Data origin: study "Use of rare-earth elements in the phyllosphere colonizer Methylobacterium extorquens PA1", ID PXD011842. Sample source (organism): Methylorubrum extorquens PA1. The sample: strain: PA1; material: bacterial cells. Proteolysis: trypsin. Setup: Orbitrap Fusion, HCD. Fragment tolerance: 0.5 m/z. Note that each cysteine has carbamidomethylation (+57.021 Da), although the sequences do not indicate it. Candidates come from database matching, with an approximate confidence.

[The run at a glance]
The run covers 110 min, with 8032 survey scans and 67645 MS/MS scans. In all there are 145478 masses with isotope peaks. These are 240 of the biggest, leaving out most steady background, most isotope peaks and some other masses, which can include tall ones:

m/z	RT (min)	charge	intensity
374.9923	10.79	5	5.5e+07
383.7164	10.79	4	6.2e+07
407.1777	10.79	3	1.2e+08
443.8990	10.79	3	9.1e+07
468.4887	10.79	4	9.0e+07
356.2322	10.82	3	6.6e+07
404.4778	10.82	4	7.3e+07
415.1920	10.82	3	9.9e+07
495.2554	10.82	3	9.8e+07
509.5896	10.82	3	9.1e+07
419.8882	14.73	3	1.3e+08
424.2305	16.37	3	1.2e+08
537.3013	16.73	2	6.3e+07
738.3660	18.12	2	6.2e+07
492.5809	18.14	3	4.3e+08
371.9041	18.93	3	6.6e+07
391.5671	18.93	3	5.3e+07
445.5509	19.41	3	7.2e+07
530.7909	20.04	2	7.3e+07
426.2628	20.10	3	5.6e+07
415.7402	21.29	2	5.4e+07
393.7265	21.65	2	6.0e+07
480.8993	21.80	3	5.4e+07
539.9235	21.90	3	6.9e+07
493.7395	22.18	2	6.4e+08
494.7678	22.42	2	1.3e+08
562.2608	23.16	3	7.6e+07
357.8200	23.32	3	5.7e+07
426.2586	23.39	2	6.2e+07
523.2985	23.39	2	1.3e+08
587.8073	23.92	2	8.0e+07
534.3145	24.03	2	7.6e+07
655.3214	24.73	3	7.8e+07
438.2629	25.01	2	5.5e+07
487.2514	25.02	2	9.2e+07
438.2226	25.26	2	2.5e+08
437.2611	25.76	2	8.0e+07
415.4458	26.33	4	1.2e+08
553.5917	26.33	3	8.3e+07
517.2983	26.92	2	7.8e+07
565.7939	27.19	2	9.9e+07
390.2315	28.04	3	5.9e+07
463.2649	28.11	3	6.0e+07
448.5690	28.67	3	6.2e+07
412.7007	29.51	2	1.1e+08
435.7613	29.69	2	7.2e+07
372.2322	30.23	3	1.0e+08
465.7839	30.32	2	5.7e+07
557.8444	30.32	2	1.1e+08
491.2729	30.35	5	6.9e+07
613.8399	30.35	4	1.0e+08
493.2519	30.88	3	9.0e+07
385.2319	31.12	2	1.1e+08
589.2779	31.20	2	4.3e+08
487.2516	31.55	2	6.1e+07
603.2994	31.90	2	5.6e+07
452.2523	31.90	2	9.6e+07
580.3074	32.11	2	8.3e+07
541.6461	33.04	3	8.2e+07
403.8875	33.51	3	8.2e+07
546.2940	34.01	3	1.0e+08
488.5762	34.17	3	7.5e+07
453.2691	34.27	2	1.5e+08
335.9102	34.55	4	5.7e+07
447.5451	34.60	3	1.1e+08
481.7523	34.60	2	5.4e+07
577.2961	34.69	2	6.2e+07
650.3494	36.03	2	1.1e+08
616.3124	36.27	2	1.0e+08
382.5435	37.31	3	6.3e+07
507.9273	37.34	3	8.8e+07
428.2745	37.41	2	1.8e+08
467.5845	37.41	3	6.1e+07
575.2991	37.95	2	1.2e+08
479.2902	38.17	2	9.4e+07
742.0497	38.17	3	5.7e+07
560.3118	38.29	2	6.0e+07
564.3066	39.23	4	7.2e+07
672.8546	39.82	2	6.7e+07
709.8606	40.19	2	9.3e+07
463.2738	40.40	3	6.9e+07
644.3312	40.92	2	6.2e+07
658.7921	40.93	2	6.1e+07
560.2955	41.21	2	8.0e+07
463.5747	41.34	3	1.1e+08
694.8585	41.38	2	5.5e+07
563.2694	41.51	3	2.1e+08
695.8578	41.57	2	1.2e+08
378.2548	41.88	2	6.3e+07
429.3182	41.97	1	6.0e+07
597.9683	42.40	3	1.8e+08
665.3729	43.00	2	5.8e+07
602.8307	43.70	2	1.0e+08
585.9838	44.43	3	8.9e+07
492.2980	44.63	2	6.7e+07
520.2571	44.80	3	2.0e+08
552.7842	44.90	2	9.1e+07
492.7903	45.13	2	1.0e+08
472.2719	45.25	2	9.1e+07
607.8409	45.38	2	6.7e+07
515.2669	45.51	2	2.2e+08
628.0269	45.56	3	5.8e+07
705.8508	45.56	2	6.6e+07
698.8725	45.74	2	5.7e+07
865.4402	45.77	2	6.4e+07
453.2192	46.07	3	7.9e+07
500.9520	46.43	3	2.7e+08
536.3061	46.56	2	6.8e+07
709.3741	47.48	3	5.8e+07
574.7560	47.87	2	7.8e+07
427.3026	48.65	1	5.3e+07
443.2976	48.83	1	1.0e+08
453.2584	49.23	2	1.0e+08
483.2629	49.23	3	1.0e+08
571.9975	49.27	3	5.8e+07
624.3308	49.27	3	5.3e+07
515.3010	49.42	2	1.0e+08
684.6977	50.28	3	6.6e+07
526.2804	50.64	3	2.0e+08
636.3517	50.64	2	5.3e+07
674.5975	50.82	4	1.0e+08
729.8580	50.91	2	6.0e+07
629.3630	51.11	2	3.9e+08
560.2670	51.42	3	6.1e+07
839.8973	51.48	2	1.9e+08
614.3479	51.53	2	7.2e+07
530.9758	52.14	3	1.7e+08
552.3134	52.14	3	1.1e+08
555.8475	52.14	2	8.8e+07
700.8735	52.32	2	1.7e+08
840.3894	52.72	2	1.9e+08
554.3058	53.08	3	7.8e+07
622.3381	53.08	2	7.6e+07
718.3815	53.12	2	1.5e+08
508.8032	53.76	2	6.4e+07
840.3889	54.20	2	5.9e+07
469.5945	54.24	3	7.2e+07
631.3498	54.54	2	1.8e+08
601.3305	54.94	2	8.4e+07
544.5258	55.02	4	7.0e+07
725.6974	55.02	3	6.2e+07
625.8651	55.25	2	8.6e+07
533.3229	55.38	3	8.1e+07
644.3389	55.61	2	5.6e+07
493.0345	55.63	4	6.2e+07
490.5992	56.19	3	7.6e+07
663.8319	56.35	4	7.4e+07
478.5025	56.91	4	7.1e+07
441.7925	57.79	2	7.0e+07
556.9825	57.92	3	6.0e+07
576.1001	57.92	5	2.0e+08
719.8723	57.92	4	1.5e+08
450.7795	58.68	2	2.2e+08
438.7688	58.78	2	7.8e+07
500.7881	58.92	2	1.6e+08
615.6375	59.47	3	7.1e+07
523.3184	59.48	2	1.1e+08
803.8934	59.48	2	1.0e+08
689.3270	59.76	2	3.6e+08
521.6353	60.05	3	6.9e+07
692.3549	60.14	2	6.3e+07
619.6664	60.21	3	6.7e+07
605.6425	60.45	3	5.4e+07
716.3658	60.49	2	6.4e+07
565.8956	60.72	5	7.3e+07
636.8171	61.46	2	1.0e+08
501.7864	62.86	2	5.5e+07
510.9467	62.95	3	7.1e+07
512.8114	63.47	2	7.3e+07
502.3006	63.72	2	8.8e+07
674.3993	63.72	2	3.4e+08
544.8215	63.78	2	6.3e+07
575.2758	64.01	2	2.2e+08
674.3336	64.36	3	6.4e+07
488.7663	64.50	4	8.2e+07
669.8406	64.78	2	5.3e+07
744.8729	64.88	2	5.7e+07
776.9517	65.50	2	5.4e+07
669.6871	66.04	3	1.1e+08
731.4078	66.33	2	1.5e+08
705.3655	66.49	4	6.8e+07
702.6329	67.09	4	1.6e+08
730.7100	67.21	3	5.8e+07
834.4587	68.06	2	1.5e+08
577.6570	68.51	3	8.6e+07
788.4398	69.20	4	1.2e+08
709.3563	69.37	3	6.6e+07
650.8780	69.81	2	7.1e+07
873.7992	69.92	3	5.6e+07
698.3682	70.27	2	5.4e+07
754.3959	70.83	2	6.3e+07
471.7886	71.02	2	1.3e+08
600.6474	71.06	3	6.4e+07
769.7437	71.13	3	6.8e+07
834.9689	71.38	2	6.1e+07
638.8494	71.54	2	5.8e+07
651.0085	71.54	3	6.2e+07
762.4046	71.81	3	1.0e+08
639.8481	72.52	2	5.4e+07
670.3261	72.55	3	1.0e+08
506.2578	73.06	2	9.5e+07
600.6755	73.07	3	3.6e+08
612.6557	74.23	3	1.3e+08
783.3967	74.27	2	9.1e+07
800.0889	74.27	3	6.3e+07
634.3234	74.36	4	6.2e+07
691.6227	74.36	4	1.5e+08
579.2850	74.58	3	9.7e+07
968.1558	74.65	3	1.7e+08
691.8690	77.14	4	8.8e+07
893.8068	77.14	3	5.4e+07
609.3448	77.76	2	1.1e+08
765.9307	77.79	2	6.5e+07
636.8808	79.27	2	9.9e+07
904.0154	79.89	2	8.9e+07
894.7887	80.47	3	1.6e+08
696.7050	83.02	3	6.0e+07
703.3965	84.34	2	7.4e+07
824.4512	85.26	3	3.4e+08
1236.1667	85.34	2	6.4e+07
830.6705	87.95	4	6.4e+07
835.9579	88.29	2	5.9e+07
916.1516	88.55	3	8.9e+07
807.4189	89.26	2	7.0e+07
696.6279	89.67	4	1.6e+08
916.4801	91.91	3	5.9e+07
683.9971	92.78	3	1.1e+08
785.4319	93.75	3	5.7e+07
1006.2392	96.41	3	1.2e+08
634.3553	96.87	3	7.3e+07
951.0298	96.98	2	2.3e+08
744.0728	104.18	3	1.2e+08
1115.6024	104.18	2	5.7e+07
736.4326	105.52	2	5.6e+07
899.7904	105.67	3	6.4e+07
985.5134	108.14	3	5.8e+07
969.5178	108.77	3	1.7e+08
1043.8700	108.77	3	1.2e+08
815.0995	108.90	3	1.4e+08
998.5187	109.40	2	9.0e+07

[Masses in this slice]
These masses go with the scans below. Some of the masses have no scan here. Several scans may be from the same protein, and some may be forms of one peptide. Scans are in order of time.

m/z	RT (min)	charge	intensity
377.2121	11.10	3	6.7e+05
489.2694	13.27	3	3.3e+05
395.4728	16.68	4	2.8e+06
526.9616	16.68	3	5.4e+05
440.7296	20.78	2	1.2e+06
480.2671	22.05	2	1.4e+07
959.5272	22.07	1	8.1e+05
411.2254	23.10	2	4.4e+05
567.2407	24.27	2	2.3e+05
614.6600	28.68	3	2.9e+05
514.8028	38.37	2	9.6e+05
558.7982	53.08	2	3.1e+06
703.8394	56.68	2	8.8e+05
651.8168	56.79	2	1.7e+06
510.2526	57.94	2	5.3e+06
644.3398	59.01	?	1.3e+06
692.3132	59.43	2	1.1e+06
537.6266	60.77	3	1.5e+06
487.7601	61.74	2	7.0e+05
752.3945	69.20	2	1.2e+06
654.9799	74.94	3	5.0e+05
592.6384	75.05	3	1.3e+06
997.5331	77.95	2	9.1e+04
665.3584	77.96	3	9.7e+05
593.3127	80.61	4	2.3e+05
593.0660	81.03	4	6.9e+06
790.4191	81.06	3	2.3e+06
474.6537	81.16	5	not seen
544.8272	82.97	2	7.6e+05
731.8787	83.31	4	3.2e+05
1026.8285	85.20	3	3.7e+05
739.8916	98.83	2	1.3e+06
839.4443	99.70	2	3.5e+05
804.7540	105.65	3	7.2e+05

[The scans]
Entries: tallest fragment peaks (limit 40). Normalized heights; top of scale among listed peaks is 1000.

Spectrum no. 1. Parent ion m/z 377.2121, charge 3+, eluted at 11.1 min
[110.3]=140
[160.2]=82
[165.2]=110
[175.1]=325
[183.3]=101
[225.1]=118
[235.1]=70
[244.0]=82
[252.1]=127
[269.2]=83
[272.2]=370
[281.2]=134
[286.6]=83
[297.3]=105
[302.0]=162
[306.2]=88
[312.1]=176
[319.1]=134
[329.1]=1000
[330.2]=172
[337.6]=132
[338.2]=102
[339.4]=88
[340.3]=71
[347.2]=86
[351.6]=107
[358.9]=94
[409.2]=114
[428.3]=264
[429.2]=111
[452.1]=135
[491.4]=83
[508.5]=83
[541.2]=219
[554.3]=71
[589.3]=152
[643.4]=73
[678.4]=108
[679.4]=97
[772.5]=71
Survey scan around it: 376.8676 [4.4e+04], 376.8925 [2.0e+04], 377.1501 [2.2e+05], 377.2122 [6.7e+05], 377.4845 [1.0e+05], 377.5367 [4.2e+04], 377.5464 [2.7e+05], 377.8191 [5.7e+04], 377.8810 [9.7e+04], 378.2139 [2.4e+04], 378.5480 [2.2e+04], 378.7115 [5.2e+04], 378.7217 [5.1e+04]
Call: LNHSHLVPGR 0.99
Source protein: FdhF/YdeP family oxidoreductase (KEC54_11990, A0AAX3WL13, Methylorubrum extorquens)
Peaks accounted for: y1 (175.1), y3 (329.1), y3 2+ (165.2), y4 (428.3), y5 (541.2), y6 (678.4), b3 2+ (183.3), b5 (589.3), b6 2+ (351.6), b6 3+ (235.1), b3-H2O (347.2)

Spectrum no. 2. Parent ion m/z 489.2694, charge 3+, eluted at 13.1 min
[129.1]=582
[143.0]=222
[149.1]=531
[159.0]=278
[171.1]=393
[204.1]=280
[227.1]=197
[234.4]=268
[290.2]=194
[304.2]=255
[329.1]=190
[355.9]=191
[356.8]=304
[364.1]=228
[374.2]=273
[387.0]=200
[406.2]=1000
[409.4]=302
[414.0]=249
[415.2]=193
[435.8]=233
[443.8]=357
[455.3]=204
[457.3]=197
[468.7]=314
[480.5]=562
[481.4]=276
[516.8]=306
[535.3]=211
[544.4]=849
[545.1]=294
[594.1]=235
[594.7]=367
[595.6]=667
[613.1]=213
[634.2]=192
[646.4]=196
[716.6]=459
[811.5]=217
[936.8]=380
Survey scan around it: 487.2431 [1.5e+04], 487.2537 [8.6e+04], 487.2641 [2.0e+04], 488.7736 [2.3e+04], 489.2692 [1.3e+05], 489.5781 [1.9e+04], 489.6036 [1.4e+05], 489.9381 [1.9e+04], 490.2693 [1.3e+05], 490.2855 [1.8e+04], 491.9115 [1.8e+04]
Call: unassigned

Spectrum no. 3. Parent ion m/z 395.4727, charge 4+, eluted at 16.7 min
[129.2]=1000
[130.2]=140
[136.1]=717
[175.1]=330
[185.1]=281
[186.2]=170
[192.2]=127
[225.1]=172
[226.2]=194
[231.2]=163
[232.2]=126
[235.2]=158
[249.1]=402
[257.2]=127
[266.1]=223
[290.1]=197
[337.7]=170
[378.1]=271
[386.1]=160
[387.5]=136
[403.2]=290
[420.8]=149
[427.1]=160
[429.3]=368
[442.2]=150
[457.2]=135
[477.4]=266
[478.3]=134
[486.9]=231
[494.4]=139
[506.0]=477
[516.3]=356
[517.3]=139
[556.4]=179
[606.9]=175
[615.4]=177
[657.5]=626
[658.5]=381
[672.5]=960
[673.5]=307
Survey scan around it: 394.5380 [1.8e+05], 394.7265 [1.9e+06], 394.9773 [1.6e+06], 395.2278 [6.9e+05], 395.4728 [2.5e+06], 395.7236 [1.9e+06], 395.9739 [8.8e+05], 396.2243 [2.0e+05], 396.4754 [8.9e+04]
Call: KHEVIDGKGVLNNR 0.99
Source protein: Phosphoribosylaminoimidazole-succinocarboxamide synthase (purC, B7L1X6, Methylorubrum extorquens)
Peaks accounted for: y1 (175.1), y3 (403.2), y4 (516.3), y5 (615.4), y6 (672.5), y8 2+ (429.3), y9 2+ (486.9), y12 2+ (657.5), b2 (266.1), b4 (494.4), y3-NH3 (386.1), b2-NH3 (249.1), b3-NH3 (378.1), y4 isotope (517.3), y6 isotope (673.5)

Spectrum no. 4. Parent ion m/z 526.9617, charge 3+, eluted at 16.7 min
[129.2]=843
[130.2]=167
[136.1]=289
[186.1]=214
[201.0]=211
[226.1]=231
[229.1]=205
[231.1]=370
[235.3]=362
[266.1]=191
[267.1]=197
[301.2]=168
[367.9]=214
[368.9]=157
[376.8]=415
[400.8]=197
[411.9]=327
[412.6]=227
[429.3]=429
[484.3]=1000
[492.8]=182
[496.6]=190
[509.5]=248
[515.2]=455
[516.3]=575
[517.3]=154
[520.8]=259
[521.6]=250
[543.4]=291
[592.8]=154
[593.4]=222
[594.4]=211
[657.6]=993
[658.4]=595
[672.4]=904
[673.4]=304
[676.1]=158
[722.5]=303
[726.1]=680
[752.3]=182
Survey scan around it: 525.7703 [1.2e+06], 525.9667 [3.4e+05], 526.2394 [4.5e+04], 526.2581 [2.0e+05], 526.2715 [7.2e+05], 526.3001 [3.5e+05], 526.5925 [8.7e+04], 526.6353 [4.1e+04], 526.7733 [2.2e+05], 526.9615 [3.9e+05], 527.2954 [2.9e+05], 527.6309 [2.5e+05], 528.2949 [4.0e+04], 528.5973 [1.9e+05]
Same neutral mass as scan 3, at another charge and at about the same time. Shared peaks include that scan's b2, y4, y6, y8 2+ and y12 2+.
Call: KHEVIDGKGVLNNR 0.99
Source protein: Phosphoribosylaminoimidazole-succinocarboxamide synthase (purC, B7L1X6, Methylorubrum extorquens)
Peaks accounted for: y4 (516.3), y6 (672.4), y7 2+ (400.8), y8 2+ (429.3), y10 2+ (543.4), y11 2+ (592.8), y12 2+ (657.6), y13 2+ (726.1), b2 (266.1), b6 (722.5), y4 isotope (517.3), y6 isotope (673.4)

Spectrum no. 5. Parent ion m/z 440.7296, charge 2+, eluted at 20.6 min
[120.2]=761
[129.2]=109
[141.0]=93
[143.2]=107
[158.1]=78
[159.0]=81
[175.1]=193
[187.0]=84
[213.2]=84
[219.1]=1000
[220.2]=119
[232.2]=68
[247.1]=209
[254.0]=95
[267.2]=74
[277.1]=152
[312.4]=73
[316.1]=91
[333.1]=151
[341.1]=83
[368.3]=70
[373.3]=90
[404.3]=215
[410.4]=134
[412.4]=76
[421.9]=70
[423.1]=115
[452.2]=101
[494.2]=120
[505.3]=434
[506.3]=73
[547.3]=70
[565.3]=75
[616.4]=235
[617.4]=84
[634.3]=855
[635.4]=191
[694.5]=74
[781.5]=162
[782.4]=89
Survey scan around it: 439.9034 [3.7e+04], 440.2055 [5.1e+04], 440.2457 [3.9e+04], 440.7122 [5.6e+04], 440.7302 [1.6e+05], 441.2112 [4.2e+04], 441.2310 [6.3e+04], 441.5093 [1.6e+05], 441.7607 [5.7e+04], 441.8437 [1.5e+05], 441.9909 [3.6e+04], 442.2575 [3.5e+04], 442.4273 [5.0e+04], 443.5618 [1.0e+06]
Call: VFETATGR 0.99
Source protein: FdhF/YdeP family oxidoreductase (KEC54_11990, A0AAX3WL13, Methylorubrum extorquens)
Peaks accounted for: y1 (175.1), y2 (232.2), y3 (333.1), y4 (404.3), y5 (505.3), y6 (634.3), y7 (781.5), b2 (247.1), y1-NH3 (158.1), y3-NH3 (316.1), y6-H2O (616.4), a2 (219.1), immonium F (120.2), y5 isotope (506.3), y6-H2O isotope (617.4), y6 isotope (635.4), y7 isotope (782.4)

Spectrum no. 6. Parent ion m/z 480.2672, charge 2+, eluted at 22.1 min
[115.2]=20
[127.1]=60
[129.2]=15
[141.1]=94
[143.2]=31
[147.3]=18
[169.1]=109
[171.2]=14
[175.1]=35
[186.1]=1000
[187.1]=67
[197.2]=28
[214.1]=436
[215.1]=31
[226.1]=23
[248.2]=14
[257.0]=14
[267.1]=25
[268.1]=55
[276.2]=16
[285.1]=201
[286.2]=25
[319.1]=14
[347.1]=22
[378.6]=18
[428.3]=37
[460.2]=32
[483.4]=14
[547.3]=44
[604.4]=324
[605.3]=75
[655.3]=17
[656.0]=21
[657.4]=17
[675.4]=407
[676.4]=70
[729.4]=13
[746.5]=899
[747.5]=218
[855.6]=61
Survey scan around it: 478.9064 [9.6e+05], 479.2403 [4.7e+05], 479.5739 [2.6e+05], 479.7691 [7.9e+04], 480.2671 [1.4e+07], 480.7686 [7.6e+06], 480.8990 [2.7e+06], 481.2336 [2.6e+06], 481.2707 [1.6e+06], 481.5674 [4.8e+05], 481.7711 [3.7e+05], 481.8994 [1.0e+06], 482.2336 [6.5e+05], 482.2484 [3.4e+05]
Call: NVAAGSLATR 0.99
Source protein: Phosphoribosylaminoimidazole-succinocarboxamide synthase (purC, B7L1X6, Methylorubrum extorquens)
Peaks accounted for: y1 (175.1), y2 (276.2), y3 (347.1), y4 (460.2), y5 (547.3), y6 (604.4), y7 (675.4), y8 (746.5), b2 (214.1), b3 (285.1), y7-H2O (657.4), b2-NH3 (197.2), b3-H2O (267.1), b3-NH3 (268.1), a2 (186.1), y6 isotope (605.3), y7 isotope (676.4), y8 isotope (747.5)

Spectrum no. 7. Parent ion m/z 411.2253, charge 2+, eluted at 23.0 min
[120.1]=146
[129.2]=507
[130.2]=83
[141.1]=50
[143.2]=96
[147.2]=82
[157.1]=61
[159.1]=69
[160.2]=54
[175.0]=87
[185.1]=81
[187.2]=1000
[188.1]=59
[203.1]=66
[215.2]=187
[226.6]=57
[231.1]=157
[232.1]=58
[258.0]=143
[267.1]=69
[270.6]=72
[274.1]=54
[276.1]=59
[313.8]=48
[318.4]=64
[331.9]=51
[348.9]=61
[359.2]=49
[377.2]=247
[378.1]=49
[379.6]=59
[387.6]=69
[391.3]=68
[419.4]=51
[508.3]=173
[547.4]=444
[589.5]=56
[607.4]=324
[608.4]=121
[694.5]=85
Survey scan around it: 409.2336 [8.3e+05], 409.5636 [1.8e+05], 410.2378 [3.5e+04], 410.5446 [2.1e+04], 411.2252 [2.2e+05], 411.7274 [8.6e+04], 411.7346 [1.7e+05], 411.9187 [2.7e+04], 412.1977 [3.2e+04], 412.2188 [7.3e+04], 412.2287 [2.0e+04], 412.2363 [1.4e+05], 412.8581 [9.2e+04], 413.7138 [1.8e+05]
Call: TLVMTEK 0.99
Source protein: ABC transporter substrate-binding protein (BK022_06645, A0A1S1P7X0, Methylorubrum extorquens)
Peaks accounted for: y1 (147.2), y2 (276.1), y3 (377.2), y4 (508.3), y5 (607.4), b2 (215.2), y1-H2O (129.2), y3-H2O (359.2), a2 (187.2), y3 isotope (378.1), y5 isotope (608.4)

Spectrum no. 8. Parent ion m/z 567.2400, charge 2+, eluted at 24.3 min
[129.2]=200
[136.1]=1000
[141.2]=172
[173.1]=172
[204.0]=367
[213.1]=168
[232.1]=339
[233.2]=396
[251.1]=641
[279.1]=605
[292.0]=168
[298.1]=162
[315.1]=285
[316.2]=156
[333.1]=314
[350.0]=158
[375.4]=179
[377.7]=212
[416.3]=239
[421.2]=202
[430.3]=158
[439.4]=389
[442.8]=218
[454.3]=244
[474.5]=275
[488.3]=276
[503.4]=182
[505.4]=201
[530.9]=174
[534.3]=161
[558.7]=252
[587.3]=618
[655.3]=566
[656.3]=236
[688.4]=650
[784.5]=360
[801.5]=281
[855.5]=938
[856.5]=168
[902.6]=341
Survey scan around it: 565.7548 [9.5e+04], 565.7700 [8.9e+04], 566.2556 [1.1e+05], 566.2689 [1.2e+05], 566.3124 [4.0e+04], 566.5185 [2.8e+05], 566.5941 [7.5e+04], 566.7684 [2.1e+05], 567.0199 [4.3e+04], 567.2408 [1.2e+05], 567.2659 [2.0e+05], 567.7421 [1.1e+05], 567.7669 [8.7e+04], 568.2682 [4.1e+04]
Call: YDAETDTYR 0.98
Source protein: FdhF/YdeP family oxidoreductase (KEC54_11990, A0AAX3WL13, Methylorubrum extorquens)
Peaks accounted for: y3 (439.4), y5 (655.3), y6 (784.5), y7 (855.5), b2 (279.1), b3 (350.0), y3-H2O (421.2), a2 (251.1), prec-H2O 2+ (558.7), y5 isotope (656.3), y7 isotope (856.5)

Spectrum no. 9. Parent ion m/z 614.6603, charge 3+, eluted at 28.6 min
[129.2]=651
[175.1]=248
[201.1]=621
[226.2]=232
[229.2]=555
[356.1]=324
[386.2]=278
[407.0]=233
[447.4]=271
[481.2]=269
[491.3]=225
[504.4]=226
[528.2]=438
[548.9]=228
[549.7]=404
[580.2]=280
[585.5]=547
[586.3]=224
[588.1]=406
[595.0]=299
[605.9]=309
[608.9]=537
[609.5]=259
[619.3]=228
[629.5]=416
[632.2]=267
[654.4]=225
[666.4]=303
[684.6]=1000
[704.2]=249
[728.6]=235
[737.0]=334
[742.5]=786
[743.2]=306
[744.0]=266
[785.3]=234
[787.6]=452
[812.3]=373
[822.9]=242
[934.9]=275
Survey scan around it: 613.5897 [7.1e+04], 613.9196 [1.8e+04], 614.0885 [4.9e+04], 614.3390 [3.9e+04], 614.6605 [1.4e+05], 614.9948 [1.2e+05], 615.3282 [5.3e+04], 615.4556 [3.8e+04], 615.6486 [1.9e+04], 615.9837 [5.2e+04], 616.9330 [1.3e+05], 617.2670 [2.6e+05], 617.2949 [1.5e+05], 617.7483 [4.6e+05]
Call: RLGIMSENEKVQAGGPR 0.90
Source protein: Phosphoribosylaminoimidazole-succinocarboxamide synthase (purC, B7L1X6, Methylorubrum extorquens)
Peaks accounted for: y1 (175.1), y4 (386.2), y6 (585.5), y7 (684.6), y8 2+ (407.0), y10 2+ (528.2), b7 (787.6), b10 2+ (580.2), b11 2+ (629.5), y7-H2O (666.4), a1 (129.2), prec-H2O 3+ (608.9)

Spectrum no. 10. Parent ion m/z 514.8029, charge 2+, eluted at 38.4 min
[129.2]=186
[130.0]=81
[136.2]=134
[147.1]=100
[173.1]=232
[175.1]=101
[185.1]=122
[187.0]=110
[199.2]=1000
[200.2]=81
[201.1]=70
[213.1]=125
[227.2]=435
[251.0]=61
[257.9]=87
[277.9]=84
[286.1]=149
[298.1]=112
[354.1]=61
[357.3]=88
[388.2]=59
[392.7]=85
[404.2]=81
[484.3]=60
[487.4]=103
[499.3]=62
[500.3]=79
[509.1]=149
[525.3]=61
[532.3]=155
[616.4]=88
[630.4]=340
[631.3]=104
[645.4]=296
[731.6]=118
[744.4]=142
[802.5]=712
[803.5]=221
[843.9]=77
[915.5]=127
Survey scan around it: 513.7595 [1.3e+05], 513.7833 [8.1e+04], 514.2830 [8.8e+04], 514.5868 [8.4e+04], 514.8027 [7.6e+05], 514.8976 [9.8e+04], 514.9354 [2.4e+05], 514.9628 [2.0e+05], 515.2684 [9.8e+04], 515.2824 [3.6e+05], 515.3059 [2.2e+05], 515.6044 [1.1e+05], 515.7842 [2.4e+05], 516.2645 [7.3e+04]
Call: LLATPESGIK 0.99
Source protein: ABC transporter substrate-binding protein (BK022_06645, A0A1S1P7X0, Methylorubrum extorquens)
Peaks accounted for: y1 (147.1), y4 (404.2), y6 (630.4), y7 (731.6), y8 (802.5), y9 (915.5), b2 (227.2), b3 (298.1), y1-H2O (129.2), a2 (199.2), y6 isotope (631.3), y8 isotope (803.5)

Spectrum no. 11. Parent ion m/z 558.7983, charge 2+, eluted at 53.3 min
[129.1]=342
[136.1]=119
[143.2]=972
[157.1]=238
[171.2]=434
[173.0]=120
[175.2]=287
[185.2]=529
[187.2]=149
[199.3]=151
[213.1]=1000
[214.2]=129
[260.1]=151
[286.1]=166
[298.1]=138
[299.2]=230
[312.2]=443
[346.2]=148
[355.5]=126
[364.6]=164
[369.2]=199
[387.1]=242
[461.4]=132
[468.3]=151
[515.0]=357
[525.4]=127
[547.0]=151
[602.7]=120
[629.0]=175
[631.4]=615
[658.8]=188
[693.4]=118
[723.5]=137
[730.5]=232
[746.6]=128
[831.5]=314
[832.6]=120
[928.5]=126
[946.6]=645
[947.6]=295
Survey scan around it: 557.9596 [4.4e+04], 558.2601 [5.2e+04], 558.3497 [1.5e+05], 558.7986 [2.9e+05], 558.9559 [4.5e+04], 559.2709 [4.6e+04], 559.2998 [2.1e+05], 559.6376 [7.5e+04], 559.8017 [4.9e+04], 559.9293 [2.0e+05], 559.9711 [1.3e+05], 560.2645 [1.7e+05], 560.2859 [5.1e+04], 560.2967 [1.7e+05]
Call: AVDTVEDLVR 0.99
Source protein: N5-carboxyaminoimidazole ribonucleotide synthase (purK, A0AAX3WKE8, Methylorubrum extorquens)
Peaks accounted for: y1 (175.2), y5 (631.4), y7 (831.5), y8 (946.6), b2 (171.2), b3 (286.1), y1-H2O (157.1), y8-H2O (928.5), b4-H2O (369.2), b5-H2O (468.3), a2 (143.2), b4 or y3 (387.1), y6 or b7 (730.5), y7 isotope (832.6), y8 isotope (947.6)

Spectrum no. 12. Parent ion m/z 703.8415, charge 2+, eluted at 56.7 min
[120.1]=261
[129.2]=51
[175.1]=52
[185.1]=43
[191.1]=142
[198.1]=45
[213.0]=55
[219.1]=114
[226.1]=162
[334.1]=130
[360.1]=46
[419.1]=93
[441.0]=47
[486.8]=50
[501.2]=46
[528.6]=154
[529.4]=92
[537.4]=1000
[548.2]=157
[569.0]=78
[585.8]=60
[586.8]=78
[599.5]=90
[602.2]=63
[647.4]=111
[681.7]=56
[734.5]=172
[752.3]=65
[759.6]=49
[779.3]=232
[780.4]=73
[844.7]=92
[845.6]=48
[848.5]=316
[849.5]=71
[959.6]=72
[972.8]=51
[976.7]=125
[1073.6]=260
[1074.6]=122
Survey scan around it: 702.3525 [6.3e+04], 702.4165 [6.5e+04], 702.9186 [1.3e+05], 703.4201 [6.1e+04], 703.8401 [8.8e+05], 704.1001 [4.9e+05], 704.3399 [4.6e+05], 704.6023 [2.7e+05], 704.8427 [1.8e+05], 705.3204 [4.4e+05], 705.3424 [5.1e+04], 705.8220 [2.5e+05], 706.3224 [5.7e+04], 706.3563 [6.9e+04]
Call: FADPQNSVEMLR 0.99
Source protein: FdhF/YdeP family oxidoreductase (KEC54_11990, A0AAX3WL13, Methylorubrum extorquens)
Peaks accounted for: y1 (175.1), y3 (419.1), y4 (548.2), y5 (647.4), y6 (734.5), y7 (848.5), y8 (976.7), y9 (1073.6), y9 2+ (537.4), b2 (219.1), b3 (334.1), y8-NH3 (959.6), y10-H2O 2+ (585.8), a2 (191.1), y7 isotope (849.5), y9 isotope (1074.6)

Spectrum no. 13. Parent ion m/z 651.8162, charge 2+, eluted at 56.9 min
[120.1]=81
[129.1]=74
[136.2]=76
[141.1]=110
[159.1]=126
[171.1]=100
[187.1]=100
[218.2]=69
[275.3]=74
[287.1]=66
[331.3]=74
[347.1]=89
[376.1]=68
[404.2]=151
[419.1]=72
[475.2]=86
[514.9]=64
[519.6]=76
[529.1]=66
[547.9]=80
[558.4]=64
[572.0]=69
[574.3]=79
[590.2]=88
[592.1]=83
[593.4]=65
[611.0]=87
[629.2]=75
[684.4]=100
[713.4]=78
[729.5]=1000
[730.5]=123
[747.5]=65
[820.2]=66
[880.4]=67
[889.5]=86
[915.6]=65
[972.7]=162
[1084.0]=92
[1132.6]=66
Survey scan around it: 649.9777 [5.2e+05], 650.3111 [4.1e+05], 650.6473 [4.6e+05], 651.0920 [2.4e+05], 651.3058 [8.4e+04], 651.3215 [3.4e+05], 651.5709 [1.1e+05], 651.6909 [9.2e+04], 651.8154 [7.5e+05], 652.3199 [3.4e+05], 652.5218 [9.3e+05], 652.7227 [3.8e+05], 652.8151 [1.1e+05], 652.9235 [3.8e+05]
Call: AVCGWPLGDTAR 0.99
Source protein: N5-carboxyaminoimidazole ribonucleotide synthase (purK, A0AAX3WKE8, Methylorubrum extorquens)
Peaks accounted for: y3 (347.1), y5 (519.6), y7 (729.5), y8 (915.6), y9 (972.7), y10 (1132.6), b2 (171.1), b3 (331.3), b5 (574.3), immonium W (159.1), y7 isotope (730.5)

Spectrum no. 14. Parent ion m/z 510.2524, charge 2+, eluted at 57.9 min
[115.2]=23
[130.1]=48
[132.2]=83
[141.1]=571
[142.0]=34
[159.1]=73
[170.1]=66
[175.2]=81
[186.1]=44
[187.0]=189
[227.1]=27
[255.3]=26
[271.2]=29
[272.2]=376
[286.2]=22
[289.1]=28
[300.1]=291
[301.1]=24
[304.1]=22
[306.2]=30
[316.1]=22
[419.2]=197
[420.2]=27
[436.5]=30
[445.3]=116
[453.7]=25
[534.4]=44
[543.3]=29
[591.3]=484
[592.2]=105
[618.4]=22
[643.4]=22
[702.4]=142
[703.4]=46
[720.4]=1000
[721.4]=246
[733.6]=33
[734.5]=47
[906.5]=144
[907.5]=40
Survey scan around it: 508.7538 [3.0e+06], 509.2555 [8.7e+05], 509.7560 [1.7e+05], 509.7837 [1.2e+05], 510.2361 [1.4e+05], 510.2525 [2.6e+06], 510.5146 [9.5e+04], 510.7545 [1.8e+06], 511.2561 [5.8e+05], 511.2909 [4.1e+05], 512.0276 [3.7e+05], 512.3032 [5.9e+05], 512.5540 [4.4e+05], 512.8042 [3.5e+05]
Call: LWEGDLMR 0.99
Source protein: Phosphoribosylaminoimidazole-succinocarboxamide synthase (purC, B7L1X6, Methylorubrum extorquens)
Peaks accounted for: y1 (175.2), y2 (306.2), y3 (419.2), y4 (534.4), y5 (591.3), y6 (720.4), y7 (906.5), b2 (300.1), y2-NH3 (289.1), y6-H2O (702.4), a2 (272.2), immonium W (159.1), y3 isotope (420.2), y5 isotope (592.2), y6 isotope (721.4), y7 isotope (907.5)

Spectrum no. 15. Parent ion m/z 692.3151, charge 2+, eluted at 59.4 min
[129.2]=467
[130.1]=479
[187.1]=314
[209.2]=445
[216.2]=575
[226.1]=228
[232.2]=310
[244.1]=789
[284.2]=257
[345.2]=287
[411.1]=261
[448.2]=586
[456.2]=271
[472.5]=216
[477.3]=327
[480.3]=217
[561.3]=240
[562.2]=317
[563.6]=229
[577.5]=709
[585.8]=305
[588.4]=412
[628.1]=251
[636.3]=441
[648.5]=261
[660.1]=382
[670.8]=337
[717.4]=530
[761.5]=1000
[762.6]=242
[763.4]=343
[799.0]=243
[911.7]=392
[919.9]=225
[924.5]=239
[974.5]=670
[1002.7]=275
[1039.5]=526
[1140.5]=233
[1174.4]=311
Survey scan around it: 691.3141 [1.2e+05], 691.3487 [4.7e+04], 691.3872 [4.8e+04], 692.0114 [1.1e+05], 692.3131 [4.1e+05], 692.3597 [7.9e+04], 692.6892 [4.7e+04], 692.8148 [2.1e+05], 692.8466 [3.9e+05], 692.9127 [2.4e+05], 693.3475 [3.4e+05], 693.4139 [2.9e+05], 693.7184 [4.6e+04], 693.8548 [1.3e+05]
Call: GWTDYALESEGR 0.99
Source protein: FdhF/YdeP family oxidoreductase (KEC54_11990, A0AAX3WL13, Methylorubrum extorquens)
Peaks accounted for: y2 (232.2), y4 (448.2), y5 (577.5), y7 (761.5), y8 (924.5), y9 (1039.5), y10 (1140.5), b2 (244.1), b3 (345.2), b2-H2O (226.1), a2 (216.2), y7 isotope (762.6)

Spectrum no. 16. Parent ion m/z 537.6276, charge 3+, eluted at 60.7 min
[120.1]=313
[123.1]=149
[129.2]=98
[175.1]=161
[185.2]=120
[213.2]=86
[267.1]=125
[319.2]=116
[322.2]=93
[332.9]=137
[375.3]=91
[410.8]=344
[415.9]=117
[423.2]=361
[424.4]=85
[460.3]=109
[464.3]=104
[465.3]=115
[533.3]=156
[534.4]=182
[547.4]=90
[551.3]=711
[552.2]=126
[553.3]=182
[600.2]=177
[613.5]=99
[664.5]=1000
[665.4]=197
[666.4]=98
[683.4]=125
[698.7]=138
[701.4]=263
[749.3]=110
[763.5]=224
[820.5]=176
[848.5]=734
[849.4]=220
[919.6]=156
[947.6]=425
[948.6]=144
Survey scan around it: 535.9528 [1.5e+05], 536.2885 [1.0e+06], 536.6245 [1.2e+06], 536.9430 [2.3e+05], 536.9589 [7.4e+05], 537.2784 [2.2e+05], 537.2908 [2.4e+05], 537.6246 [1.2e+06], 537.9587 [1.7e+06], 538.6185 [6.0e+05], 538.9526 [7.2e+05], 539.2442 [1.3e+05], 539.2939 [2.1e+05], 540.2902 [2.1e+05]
Call: ASLRGDTFVLQTFR 0.99
Source protein: FdhF/YdeP family oxidoreductase (KEC54_11990, A0AAX3WL13, Methylorubrum extorquens)
Peaks accounted for: y1 (175.1), y2 (322.2), y3 (423.2), y4 (551.3), y5 (664.5), y5 2+ (332.9), y6 (763.5), b7 (701.4), b8 (848.5), b9 (947.6), y4-H2O (533.3), b8-H2O 2+ (415.9), b9-H2O 2+ (465.3), immonium F (120.1), y3 isotope (424.4), y4 isotope (552.2), y5 isotope (665.4), b8 isotope (849.4), b9 isotope (948.6)

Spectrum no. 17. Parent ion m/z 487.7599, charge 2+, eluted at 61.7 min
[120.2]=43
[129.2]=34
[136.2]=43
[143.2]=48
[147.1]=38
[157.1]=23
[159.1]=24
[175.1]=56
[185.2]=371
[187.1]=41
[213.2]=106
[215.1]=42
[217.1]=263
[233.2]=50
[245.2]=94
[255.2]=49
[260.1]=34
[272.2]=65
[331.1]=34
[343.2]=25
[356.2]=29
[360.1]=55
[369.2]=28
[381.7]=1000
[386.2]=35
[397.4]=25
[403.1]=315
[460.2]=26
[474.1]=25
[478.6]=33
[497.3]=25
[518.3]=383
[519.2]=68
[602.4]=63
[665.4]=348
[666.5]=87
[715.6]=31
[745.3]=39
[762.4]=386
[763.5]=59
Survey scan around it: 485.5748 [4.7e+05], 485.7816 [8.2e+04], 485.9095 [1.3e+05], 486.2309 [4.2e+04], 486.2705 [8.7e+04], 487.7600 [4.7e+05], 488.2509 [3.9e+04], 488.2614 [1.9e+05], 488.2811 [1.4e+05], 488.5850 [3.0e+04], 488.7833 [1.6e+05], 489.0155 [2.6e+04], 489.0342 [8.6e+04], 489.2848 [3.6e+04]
Call: LVPFDMPR 0.99
Source protein: FdhF/YdeP family oxidoreductase (KEC54_11990, A0AAX3WL13, Methylorubrum extorquens)
Peaks accounted for: y1 (175.1), y2 (272.2), y3 (403.1), y4 (518.3), y5 (665.4), y6 (762.4), y6 2+ (381.7), b2 (213.2), y1-H2O (157.1), y2-NH3 (255.2), y3-NH3 (386.2), y6-NH3 (745.3), a2 (185.2), immonium F (120.2), y4 isotope (519.2), y5 isotope (666.5), y6 isotope (763.5)

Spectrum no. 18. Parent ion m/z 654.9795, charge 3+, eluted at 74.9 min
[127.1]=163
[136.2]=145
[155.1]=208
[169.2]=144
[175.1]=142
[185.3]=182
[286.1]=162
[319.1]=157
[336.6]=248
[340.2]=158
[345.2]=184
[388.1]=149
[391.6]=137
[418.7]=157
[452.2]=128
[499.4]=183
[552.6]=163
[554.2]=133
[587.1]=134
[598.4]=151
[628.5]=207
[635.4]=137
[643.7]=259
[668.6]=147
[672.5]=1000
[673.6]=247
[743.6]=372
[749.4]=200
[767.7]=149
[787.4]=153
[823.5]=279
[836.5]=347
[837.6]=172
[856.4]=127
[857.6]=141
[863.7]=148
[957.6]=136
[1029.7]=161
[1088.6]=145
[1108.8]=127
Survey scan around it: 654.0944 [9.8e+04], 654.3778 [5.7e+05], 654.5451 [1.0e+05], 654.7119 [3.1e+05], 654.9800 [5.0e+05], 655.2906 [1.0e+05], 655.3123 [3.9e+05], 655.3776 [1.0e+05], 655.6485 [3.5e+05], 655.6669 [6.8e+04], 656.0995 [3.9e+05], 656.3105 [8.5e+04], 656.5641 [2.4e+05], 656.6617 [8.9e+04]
Call: unassigned

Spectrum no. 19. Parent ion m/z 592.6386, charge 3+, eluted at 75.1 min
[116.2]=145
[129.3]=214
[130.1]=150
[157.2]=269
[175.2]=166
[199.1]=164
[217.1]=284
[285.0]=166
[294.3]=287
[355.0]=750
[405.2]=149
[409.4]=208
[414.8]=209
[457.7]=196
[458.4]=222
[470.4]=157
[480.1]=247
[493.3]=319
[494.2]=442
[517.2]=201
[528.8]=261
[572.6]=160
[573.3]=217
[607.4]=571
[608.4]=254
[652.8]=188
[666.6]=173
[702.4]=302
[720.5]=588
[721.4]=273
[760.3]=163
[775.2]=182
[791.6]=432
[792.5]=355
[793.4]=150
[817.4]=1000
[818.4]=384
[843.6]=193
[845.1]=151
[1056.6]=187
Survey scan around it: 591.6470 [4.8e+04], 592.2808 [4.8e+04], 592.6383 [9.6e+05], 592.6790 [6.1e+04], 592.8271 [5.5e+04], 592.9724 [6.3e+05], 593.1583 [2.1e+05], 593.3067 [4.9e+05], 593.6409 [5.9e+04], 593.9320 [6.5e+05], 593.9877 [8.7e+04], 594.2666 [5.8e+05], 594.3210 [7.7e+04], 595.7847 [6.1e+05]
Call: MIREGDDPAALLAEFK 0.99
Source protein: N5-carboxyaminoimidazole ribonucleotide synthase (purK, A0AAX3WKE8, Methylorubrum extorquens)
Peaks accounted for: y4 (494.2), y5 (607.4), y6 (720.5), y7 (791.6), y9 2+ (480.1), b6 (702.4), b7 (817.4), b7 2+ (409.4), b8 2+ (457.7), b9 2+ (493.3), y3-H2O (405.2), a2 (217.1), y2 or b5 2+ (294.3), b10 2+ or y10-H2O 2+ (528.8), b10 or y10-H2O (1056.6), y5 isotope (608.4), y6 isotope (721.4), b7 isotope (818.4)

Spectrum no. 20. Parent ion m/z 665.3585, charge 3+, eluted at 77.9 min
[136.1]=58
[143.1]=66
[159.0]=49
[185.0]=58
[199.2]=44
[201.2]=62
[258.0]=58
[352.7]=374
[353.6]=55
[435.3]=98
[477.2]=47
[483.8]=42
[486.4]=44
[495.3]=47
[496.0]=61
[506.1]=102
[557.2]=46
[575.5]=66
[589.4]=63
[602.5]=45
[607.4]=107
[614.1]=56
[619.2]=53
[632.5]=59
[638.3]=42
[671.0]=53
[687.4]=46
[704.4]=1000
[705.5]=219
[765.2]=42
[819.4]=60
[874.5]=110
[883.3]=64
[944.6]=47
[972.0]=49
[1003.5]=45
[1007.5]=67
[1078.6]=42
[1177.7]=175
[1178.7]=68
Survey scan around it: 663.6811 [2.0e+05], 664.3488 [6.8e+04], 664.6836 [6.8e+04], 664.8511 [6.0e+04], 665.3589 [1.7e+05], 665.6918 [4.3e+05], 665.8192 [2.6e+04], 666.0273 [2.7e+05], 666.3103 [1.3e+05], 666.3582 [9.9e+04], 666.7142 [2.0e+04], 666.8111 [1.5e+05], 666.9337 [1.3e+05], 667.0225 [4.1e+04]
Call: LSEKDFVTSLGIPTAPYR 0.99
Source protein: N5-carboxyaminoimidazole ribonucleotide synthase (purK, A0AAX3WKE8, Methylorubrum extorquens)
Peaks accounted for: y3 (435.3), y5 (607.4), y6 (704.4), y6 2+ (352.7), y8 (874.5), b2 (201.2), b7 (819.4), b9 (1007.5), b11 (1177.7), y6-NH3 (687.4), b9-H2O 2+ (495.3), immonium Y (136.1), y6 isotope (705.5), b11 isotope (1178.7)

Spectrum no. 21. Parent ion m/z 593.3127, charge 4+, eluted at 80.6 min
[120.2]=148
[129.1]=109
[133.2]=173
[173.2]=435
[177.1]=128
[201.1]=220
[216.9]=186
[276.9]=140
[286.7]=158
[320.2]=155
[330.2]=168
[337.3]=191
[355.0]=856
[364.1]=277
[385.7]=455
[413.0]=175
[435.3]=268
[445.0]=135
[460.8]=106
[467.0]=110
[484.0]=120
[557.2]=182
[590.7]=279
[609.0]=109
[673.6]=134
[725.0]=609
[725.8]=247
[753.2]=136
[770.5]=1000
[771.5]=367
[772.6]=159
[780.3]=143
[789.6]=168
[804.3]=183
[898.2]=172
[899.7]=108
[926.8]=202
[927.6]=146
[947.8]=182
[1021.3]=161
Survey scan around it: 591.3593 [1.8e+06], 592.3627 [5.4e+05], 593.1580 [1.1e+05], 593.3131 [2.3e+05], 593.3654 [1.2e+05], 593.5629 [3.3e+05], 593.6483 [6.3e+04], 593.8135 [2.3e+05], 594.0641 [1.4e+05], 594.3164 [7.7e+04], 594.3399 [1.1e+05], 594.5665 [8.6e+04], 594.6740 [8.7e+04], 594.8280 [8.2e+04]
Call: ISEFVFQHLN[+0.9840]DIGVPTHFIR 0.60 or ISEFVFQ[+0.9840]HLNDIGVPTHFIR 0.25
The peaks do not settle the modification site.
Source protein: Phosphoribosylaminoimidazole-succinocarboxamide synthase (purC, B7L1X6, Methylorubrum extorquens)
Peaks accounted for under the best match: y3 (435.3), y4 2+ (286.7), y5 2+ (337.3), y6 (770.5), y15 2+ (898.2), y16 2+ (947.8), y17 2+ (1021.3), y19 3+ (753.2), b2 (201.1), b3 (330.2), b10 2+ (609.0), a2 (173.2), y10 3+ or y6 2+ (385.7), immonium F (120.2), y6 isotope (771.5)

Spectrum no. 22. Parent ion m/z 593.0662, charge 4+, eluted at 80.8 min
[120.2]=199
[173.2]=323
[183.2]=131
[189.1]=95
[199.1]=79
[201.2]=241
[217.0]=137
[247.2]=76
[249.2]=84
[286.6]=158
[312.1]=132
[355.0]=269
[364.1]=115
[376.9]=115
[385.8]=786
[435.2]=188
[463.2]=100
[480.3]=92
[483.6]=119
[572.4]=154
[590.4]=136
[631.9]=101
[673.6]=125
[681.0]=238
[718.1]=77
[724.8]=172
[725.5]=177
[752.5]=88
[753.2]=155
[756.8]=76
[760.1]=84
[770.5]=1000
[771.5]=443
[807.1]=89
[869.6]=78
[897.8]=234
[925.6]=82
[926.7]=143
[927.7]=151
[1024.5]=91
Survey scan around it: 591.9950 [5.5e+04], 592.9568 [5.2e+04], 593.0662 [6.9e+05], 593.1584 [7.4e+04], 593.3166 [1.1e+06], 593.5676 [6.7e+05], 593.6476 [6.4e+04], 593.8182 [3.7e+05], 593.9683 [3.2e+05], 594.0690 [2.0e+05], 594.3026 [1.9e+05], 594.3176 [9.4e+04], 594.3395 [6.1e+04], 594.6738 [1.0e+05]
Call: ISEFVFQHLNDIGVPTHFIR 0.99
Source protein: Phosphoribosylaminoimidazole-succinocarboxamide synthase (purC, B7L1X6, Methylorubrum extorquens)
Peaks accounted for: y3 (435.2), y4 (572.4), y4 2+ (286.6), y5 (673.6), y6 (770.5), y7 (869.6), y8 (926.7), y13 2+ (760.1), y15 2+ (897.8), y16 3+ (631.9), y17 3+ (681.0), b2 (201.2), y6-H2O (752.5), b2-H2O (183.2), b3-H2O (312.1), a2 (173.2), y10 3+ or y6 2+ (385.8), immonium F (120.2), y6 isotope (771.5)

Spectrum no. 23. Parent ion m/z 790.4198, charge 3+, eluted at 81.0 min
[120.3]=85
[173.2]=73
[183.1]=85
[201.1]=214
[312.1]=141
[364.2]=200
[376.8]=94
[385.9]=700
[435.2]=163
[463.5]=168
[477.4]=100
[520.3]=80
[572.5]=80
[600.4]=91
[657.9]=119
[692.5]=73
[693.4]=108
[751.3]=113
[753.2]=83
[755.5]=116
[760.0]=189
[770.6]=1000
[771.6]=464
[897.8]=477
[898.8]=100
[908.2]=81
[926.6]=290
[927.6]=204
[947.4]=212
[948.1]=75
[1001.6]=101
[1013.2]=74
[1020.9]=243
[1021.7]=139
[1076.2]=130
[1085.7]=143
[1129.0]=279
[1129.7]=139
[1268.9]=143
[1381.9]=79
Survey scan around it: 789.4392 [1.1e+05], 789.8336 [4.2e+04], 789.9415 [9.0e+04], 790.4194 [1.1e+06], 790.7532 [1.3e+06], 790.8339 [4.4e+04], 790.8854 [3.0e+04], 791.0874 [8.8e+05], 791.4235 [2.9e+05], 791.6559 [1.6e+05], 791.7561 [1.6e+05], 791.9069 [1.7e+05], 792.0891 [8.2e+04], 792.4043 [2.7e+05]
Same neutral mass as scan 22, at another charge and at about the same time. Recurring here: that scan's b2, y3, y4, y6, y8, y13 2+ and y15 2+.
Call: ISEFVFQHLNDIGVPTHFIR 0.99
Source protein: Phosphoribosylaminoimidazole-succinocarboxamide synthase (purC, B7L1X6, Methylorubrum extorquens)
Peaks accounted for: y3 (435.2), y4 (572.5), y6 (770.6), y8 (926.6), y9 2+ (520.3), y11 (1268.9), y12 (1381.9), y13 2+ (760.0), y15 2+ (897.8), y16 2+ (947.4), y17 2+ (1020.9), y19 2+ (1129.0), b2 (201.1), b4 (477.4), y9-H2O (1021.7), y18-H2O 2+ (1076.2), a2 (173.2), y10 3+ or y6 2+ (385.9), b13 2+ or y13-H2O 2+ (751.3), immonium F (120.3), y6 isotope (771.6), y8 isotope (927.6)

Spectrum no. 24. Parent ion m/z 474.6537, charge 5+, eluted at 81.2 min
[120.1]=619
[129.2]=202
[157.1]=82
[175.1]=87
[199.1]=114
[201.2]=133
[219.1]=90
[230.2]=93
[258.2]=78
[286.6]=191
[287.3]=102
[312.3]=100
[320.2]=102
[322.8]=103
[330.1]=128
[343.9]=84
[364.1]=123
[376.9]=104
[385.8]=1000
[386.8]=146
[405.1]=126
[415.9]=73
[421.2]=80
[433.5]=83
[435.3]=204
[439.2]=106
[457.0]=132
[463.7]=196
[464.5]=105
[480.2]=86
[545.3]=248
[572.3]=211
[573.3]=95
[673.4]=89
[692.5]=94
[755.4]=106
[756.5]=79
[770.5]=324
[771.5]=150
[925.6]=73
The same neutral mass as scan 22, in a different charge state and at about the same time. The peaks in common include that scan's b2, y3, y4, y5 and y6.
Call: ISEFVFQHLNDIGVPTHFIR 0.90
Source protein: Phosphoribosylaminoimidazole-succinocarboxamide synthase (purC, B7L1X6, Methylorubrum extorquens)
Peaks accounted for: y1 (175.1), y3 (435.3), y4 (572.3), y5 (673.4), y6 (770.5), b2 (201.2), b3 (330.1), y10 3+ or y6 2+ (385.8), immonium F (120.1), y4 isotope (573.3), y6 isotope (771.5)

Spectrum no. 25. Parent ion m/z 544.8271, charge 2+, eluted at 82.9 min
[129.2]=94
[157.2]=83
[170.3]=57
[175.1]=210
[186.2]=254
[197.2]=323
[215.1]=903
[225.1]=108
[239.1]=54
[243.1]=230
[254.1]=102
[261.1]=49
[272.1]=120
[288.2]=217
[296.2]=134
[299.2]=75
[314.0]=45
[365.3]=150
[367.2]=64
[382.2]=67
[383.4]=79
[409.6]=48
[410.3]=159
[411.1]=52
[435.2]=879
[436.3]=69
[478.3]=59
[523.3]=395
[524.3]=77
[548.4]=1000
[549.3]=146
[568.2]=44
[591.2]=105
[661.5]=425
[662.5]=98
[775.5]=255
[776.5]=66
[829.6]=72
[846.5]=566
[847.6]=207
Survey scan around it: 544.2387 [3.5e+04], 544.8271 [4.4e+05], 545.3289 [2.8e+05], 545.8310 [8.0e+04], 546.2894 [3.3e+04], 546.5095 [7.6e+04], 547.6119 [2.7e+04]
Call: EIANLLFLR 0.99
Source protein: FdhF/YdeP family oxidoreductase (KEC54_11990, A0AAX3WL13, Methylorubrum extorquens)
Peaks accounted for: y1 (175.1), y2 (288.2), y3 (435.2), y4 (548.4), y5 (661.5), y6 (775.5), y7 (846.5), b2 (243.1), b3 (314.0), y1-H2O (157.2), y7-NH3 (829.6), b2-H2O (225.1), b3-H2O (296.2), b4-H2O (410.3), b5-H2O (523.3), a2 (215.1), y3 isotope (436.3), y4 isotope (549.3), y5 isotope (662.5), y6 isotope (776.5), y7 isotope (847.6)

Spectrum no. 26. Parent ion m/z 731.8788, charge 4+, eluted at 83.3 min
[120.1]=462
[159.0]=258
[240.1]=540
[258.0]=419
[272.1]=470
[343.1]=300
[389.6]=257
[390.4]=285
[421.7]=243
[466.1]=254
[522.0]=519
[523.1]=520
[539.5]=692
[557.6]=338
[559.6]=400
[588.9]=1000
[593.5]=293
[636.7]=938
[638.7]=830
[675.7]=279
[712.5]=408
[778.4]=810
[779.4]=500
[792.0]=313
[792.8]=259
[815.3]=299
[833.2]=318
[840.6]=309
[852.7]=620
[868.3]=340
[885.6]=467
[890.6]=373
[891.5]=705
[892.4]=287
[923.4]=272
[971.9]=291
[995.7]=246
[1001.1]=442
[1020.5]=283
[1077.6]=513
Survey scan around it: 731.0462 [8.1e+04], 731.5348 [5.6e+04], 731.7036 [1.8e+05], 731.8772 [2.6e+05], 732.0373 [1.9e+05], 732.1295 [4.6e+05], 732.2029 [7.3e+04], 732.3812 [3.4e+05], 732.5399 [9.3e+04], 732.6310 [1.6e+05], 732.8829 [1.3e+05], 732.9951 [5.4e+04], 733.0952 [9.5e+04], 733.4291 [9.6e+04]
Call: GTVLLEDFEKADAIFVVGQNPGTNHPR 0.90
Source protein: FdhF/YdeP family oxidoreductase (KEC54_11990, A0AAX3WL13, Methylorubrum extorquens)
Peaks accounted for: y2 (272.1), y4 (523.1), y7 (778.4), y7 2+ (389.6), y9 (1020.5), y10 (1077.6), y10 2+ (539.5), y11 2+ (588.9), b2 (159.0), b3 (258.0), b3-H2O (240.1), b5-H2O (466.1), immonium F (120.1), y7 isotope (779.4)

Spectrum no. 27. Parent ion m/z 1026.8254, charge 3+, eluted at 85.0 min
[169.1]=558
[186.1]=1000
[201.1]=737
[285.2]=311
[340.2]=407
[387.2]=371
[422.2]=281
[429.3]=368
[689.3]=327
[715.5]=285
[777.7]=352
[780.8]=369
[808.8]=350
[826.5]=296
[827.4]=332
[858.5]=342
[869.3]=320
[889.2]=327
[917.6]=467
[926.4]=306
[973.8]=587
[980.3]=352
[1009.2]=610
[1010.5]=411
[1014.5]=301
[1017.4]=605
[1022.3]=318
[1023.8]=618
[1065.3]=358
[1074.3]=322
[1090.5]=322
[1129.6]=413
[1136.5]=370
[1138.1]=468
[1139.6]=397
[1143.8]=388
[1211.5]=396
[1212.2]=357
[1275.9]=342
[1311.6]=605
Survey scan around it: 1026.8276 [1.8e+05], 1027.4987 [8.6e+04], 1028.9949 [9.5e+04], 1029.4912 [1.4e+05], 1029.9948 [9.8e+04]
Call: GQVTAAEFQEALAN[+0.9840]SPYTLEMSADHIQR 0.75
Source protein: ABC transporter substrate-binding protein (BK022_06645, A0A1S1P7X0, Methylorubrum extorquens), if the peptide is right
Peaks accounted for: y7 (826.5), y16 2+ (917.6), y17 2+ (973.8), y19 2+ (1074.3), y20 2+ (1138.1), y21 2+ (1211.5), y22 2+ (1275.9), y23 2+ (1311.6), b2 (186.1), b3 (285.2), b16 2+ (808.8)

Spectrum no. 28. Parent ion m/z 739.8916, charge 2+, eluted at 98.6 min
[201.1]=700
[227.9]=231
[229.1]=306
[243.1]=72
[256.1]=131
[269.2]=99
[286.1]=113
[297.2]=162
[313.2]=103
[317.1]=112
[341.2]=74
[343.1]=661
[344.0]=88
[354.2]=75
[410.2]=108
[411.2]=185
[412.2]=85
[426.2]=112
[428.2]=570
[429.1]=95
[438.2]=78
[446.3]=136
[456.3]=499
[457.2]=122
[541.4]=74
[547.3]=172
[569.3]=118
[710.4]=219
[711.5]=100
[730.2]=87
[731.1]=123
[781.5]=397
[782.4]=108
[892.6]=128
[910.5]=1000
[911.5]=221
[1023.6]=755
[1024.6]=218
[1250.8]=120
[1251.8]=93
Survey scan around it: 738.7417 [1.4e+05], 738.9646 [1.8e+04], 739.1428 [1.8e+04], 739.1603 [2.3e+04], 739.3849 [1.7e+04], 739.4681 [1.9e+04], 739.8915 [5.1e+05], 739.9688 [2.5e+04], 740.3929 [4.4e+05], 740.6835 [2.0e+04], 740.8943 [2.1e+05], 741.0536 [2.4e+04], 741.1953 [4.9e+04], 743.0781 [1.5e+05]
Call: DLGGLIEAYTEVAK 0.99
Source protein: Phosphoribosylaminoimidazole-succinocarboxamide synthase (purC, B7L1X6, Methylorubrum extorquens)
Peaks accounted for: y3 (317.1), y4 (446.3), y5 (547.3), y6 (710.4), y7 (781.5), y8 (910.5), y9 (1023.6), y12 (1250.8), b2 (229.1), b3 (286.1), b4 (343.1), b5 (456.3), b6 (569.3), b5-H2O (438.2), a2 (201.1), a6 (541.4), a5 or y4-H2O (428.2), prec-H2O 2+ (731.1), b5 isotope (457.2), y6 isotope (711.5), y7 isotope (782.4), y8 isotope (911.5), y9 isotope (1024.6), y12 isotope (1251.8)

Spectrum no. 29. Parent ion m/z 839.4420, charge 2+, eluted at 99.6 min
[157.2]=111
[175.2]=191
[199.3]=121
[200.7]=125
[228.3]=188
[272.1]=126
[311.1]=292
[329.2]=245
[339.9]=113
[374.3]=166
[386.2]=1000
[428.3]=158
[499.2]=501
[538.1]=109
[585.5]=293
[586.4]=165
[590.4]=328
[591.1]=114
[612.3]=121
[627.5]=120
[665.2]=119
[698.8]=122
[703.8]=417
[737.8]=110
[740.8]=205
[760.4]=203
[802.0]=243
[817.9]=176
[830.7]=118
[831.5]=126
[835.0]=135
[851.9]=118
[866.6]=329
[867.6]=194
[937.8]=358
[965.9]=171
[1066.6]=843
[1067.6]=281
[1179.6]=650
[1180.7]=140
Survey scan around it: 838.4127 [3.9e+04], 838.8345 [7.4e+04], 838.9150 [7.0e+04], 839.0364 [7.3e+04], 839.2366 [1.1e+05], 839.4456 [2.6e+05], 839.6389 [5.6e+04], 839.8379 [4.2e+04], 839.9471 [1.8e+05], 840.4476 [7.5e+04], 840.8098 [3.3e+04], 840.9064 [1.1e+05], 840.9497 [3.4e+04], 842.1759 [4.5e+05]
Call: [+43.0058]-DLGGLIEAYTEVAKR 0.85
Source protein: Phosphoribosylaminoimidazole-succinocarboxamide synthase (purC, B7L1X6, Methylorubrum extorquens)
Peaks accounted for: y1 (175.2), y3 (374.3), y7 (866.6), y8 (937.8), y9 (1066.6), y10 (1179.6), y10 2+ (590.4), y13 2+ (703.8), y14 2+ (760.4), b2 (272.1), b3 (329.2), b4 (386.2), b5 (499.2), b6 (612.3), y1-H2O (157.2), prec-H2O 2+ (830.7), y7 isotope (867.6), y9 isotope (1067.6), y10 isotope (1180.7)

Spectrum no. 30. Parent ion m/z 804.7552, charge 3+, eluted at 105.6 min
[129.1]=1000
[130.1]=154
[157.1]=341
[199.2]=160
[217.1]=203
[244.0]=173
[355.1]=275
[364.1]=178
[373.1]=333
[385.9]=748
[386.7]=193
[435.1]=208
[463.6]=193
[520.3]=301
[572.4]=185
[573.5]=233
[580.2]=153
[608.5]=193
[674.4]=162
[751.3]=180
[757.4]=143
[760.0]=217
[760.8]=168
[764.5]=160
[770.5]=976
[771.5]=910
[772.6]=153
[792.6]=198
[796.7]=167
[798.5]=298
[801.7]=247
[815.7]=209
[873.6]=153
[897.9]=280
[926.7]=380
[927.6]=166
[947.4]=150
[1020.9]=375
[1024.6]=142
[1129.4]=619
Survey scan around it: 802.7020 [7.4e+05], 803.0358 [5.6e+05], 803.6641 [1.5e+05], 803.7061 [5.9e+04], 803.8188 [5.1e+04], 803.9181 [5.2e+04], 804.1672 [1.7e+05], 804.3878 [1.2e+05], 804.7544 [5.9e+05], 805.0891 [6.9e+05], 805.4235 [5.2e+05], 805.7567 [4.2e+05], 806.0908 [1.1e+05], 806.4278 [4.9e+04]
Against scan 23, this peptide measures about 43.01 Da heavier. Recurring here: that scan's y4, y6, y8, y13 2+, y15 2+, y16 2+ and y17 2+. Shifted by that mass: scan 23's b2 to 244.0, b4 to 520.3.
Call: [+43.0058]-ISEFVFQHLNDIGVPTHFIR 0.85
Source protein: Phosphoribosylaminoimidazole-succinocarboxamide synthase (purC, B7L1X6, Methylorubrum extorquens)
Peaks accounted for: y4 (572.4), y6 (770.5), y8 (926.7), y13 2+ (760.0), y15 2+ (897.9), y16 2+ (947.4), y17 2+ (1020.9), b1 (157.1), b2 (244.0), b3 (373.1), b4 (520.3), a1 (129.1), y10 3+ or y6 2+ (385.9), y8 isotope (927.6)

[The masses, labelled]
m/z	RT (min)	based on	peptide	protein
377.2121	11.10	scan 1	LNHSHLVPGR	FdhF/YdeP family oxidoreductase (A0AAX3WL13)
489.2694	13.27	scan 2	unassigned	-
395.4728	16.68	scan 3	KHEVIDGKGVLNNR	purC
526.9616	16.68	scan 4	KHEVIDGKGVLNNR	purC
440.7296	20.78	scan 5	VFETATGR	FdhF/YdeP family oxidoreductase (A0AAX3WL13)
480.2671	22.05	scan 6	NVAAGSLATR	purC
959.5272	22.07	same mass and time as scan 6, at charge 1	NVAAGSLATR	purC
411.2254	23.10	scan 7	TLVMTEK	ABC transporter substrate-binding protein (A0A1S1P7X0)
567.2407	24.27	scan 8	YDAETDTYR	FdhF/YdeP family oxidoreductase (A0AAX3WL13)
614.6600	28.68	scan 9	RLGIMSENEKVQAGGPR	purC
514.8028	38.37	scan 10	LLATPESGIK	ABC transporter substrate-binding protein (A0A1S1P7X0)
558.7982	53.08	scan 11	AVDTVEDLVR	purK
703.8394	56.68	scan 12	FADPQNSVEMLR	FdhF/YdeP family oxidoreductase (A0AAX3WL13)
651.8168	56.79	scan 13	AVCGWPLGDTAR	purK
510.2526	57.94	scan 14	LWEGDLMR	purC
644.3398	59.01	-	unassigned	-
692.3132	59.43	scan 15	GWTDYALESEGR	FdhF/YdeP family oxidoreductase (A0AAX3WL13)
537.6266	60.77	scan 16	ASLRGDTFVLQTFR	FdhF/YdeP family oxidoreductase (A0AAX3WL13)
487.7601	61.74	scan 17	LVPFDMPR	FdhF/YdeP family oxidoreductase (A0AAX3WL13)
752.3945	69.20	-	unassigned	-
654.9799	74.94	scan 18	unassigned	-
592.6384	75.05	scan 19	MIREGDDPAALLAEFK	purK
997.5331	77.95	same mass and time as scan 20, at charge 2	LSEKDFVTSLGIPTAPYR	purK
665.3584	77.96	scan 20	LSEKDFVTSLGIPTAPYR	purK
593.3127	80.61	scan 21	ISEFVFQHLN[+0.9840]DIGVPTHFIR (site uncertain)	purC
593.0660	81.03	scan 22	ISEFVFQHLNDIGVPTHFIR	purC
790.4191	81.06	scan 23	ISEFVFQHLNDIGVPTHFIR	purC
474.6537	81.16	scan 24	ISEFVFQHLNDIGVPTHFIR	purC
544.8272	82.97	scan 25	EIANLLFLR	FdhF/YdeP family oxidoreductase (A0AAX3WL13)
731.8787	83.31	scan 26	GTVLLEDFEKADAIFVVGQNPGTNHPR	FdhF/YdeP family oxidoreductase (A0AAX3WL13)
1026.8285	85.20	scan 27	GQVTAAEFQEALAN[+0.9840]SPYTLEMSADHIQR (uncertain)	ABC transporter substrate-binding protein (A0A1S1P7X0), if the peptide is right
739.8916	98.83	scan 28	DLGGLIEAYTEVAK	purC
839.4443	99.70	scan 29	[+43.0058]-DLGGLIEAYTEVAKR	purC
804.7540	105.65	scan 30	[+43.0058]-ISEFVFQHLNDIGVPTHFIR	purC

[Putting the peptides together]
- Scans 1, 5, 8, 12, 15, 16, 17, 25 and 26: 9 peptides of FdhF/YdeP family oxidoreductase (KEC54_11990, A0AAX3WL13, Methylorubrum extorquens). These scans cover residues 99-110, 117-125, 201-227, 256-267, 383-391, 495-504, 617-624, 641-654 and 718-725 of its 772 residues.
- Scans 3, 4, 6, 9, 14, 21, 22, 23, 24, 28, 29 and 30: 7 peptides of Phosphoribosylaminoimidazole-succinocarboxamide synthase (purC, B7L1X6, Methylorubrum extorquens). These scans cover residues 49-82, 105-114, 193-200 and 231-261 of its 264 residues.
- Scans 7 and 10: 2 peptides of ABC transporter substrate-binding protein (BK022_06645, A0A1S1P7X0, Methylorubrum extorquens). These scans cover residues 114-123 and 214-220 of its 326 residues. Scan 27 may belong here too.
- Scans 11, 13, 19 and 20: 4 peptides of N5-carboxyaminoimidazole ribonucleotide synthase (purK, A0AAX3WKE8, Methylorubrum extorquens). These scans cover residues 113-140, 165-180 and 305-316 of its 370 residues.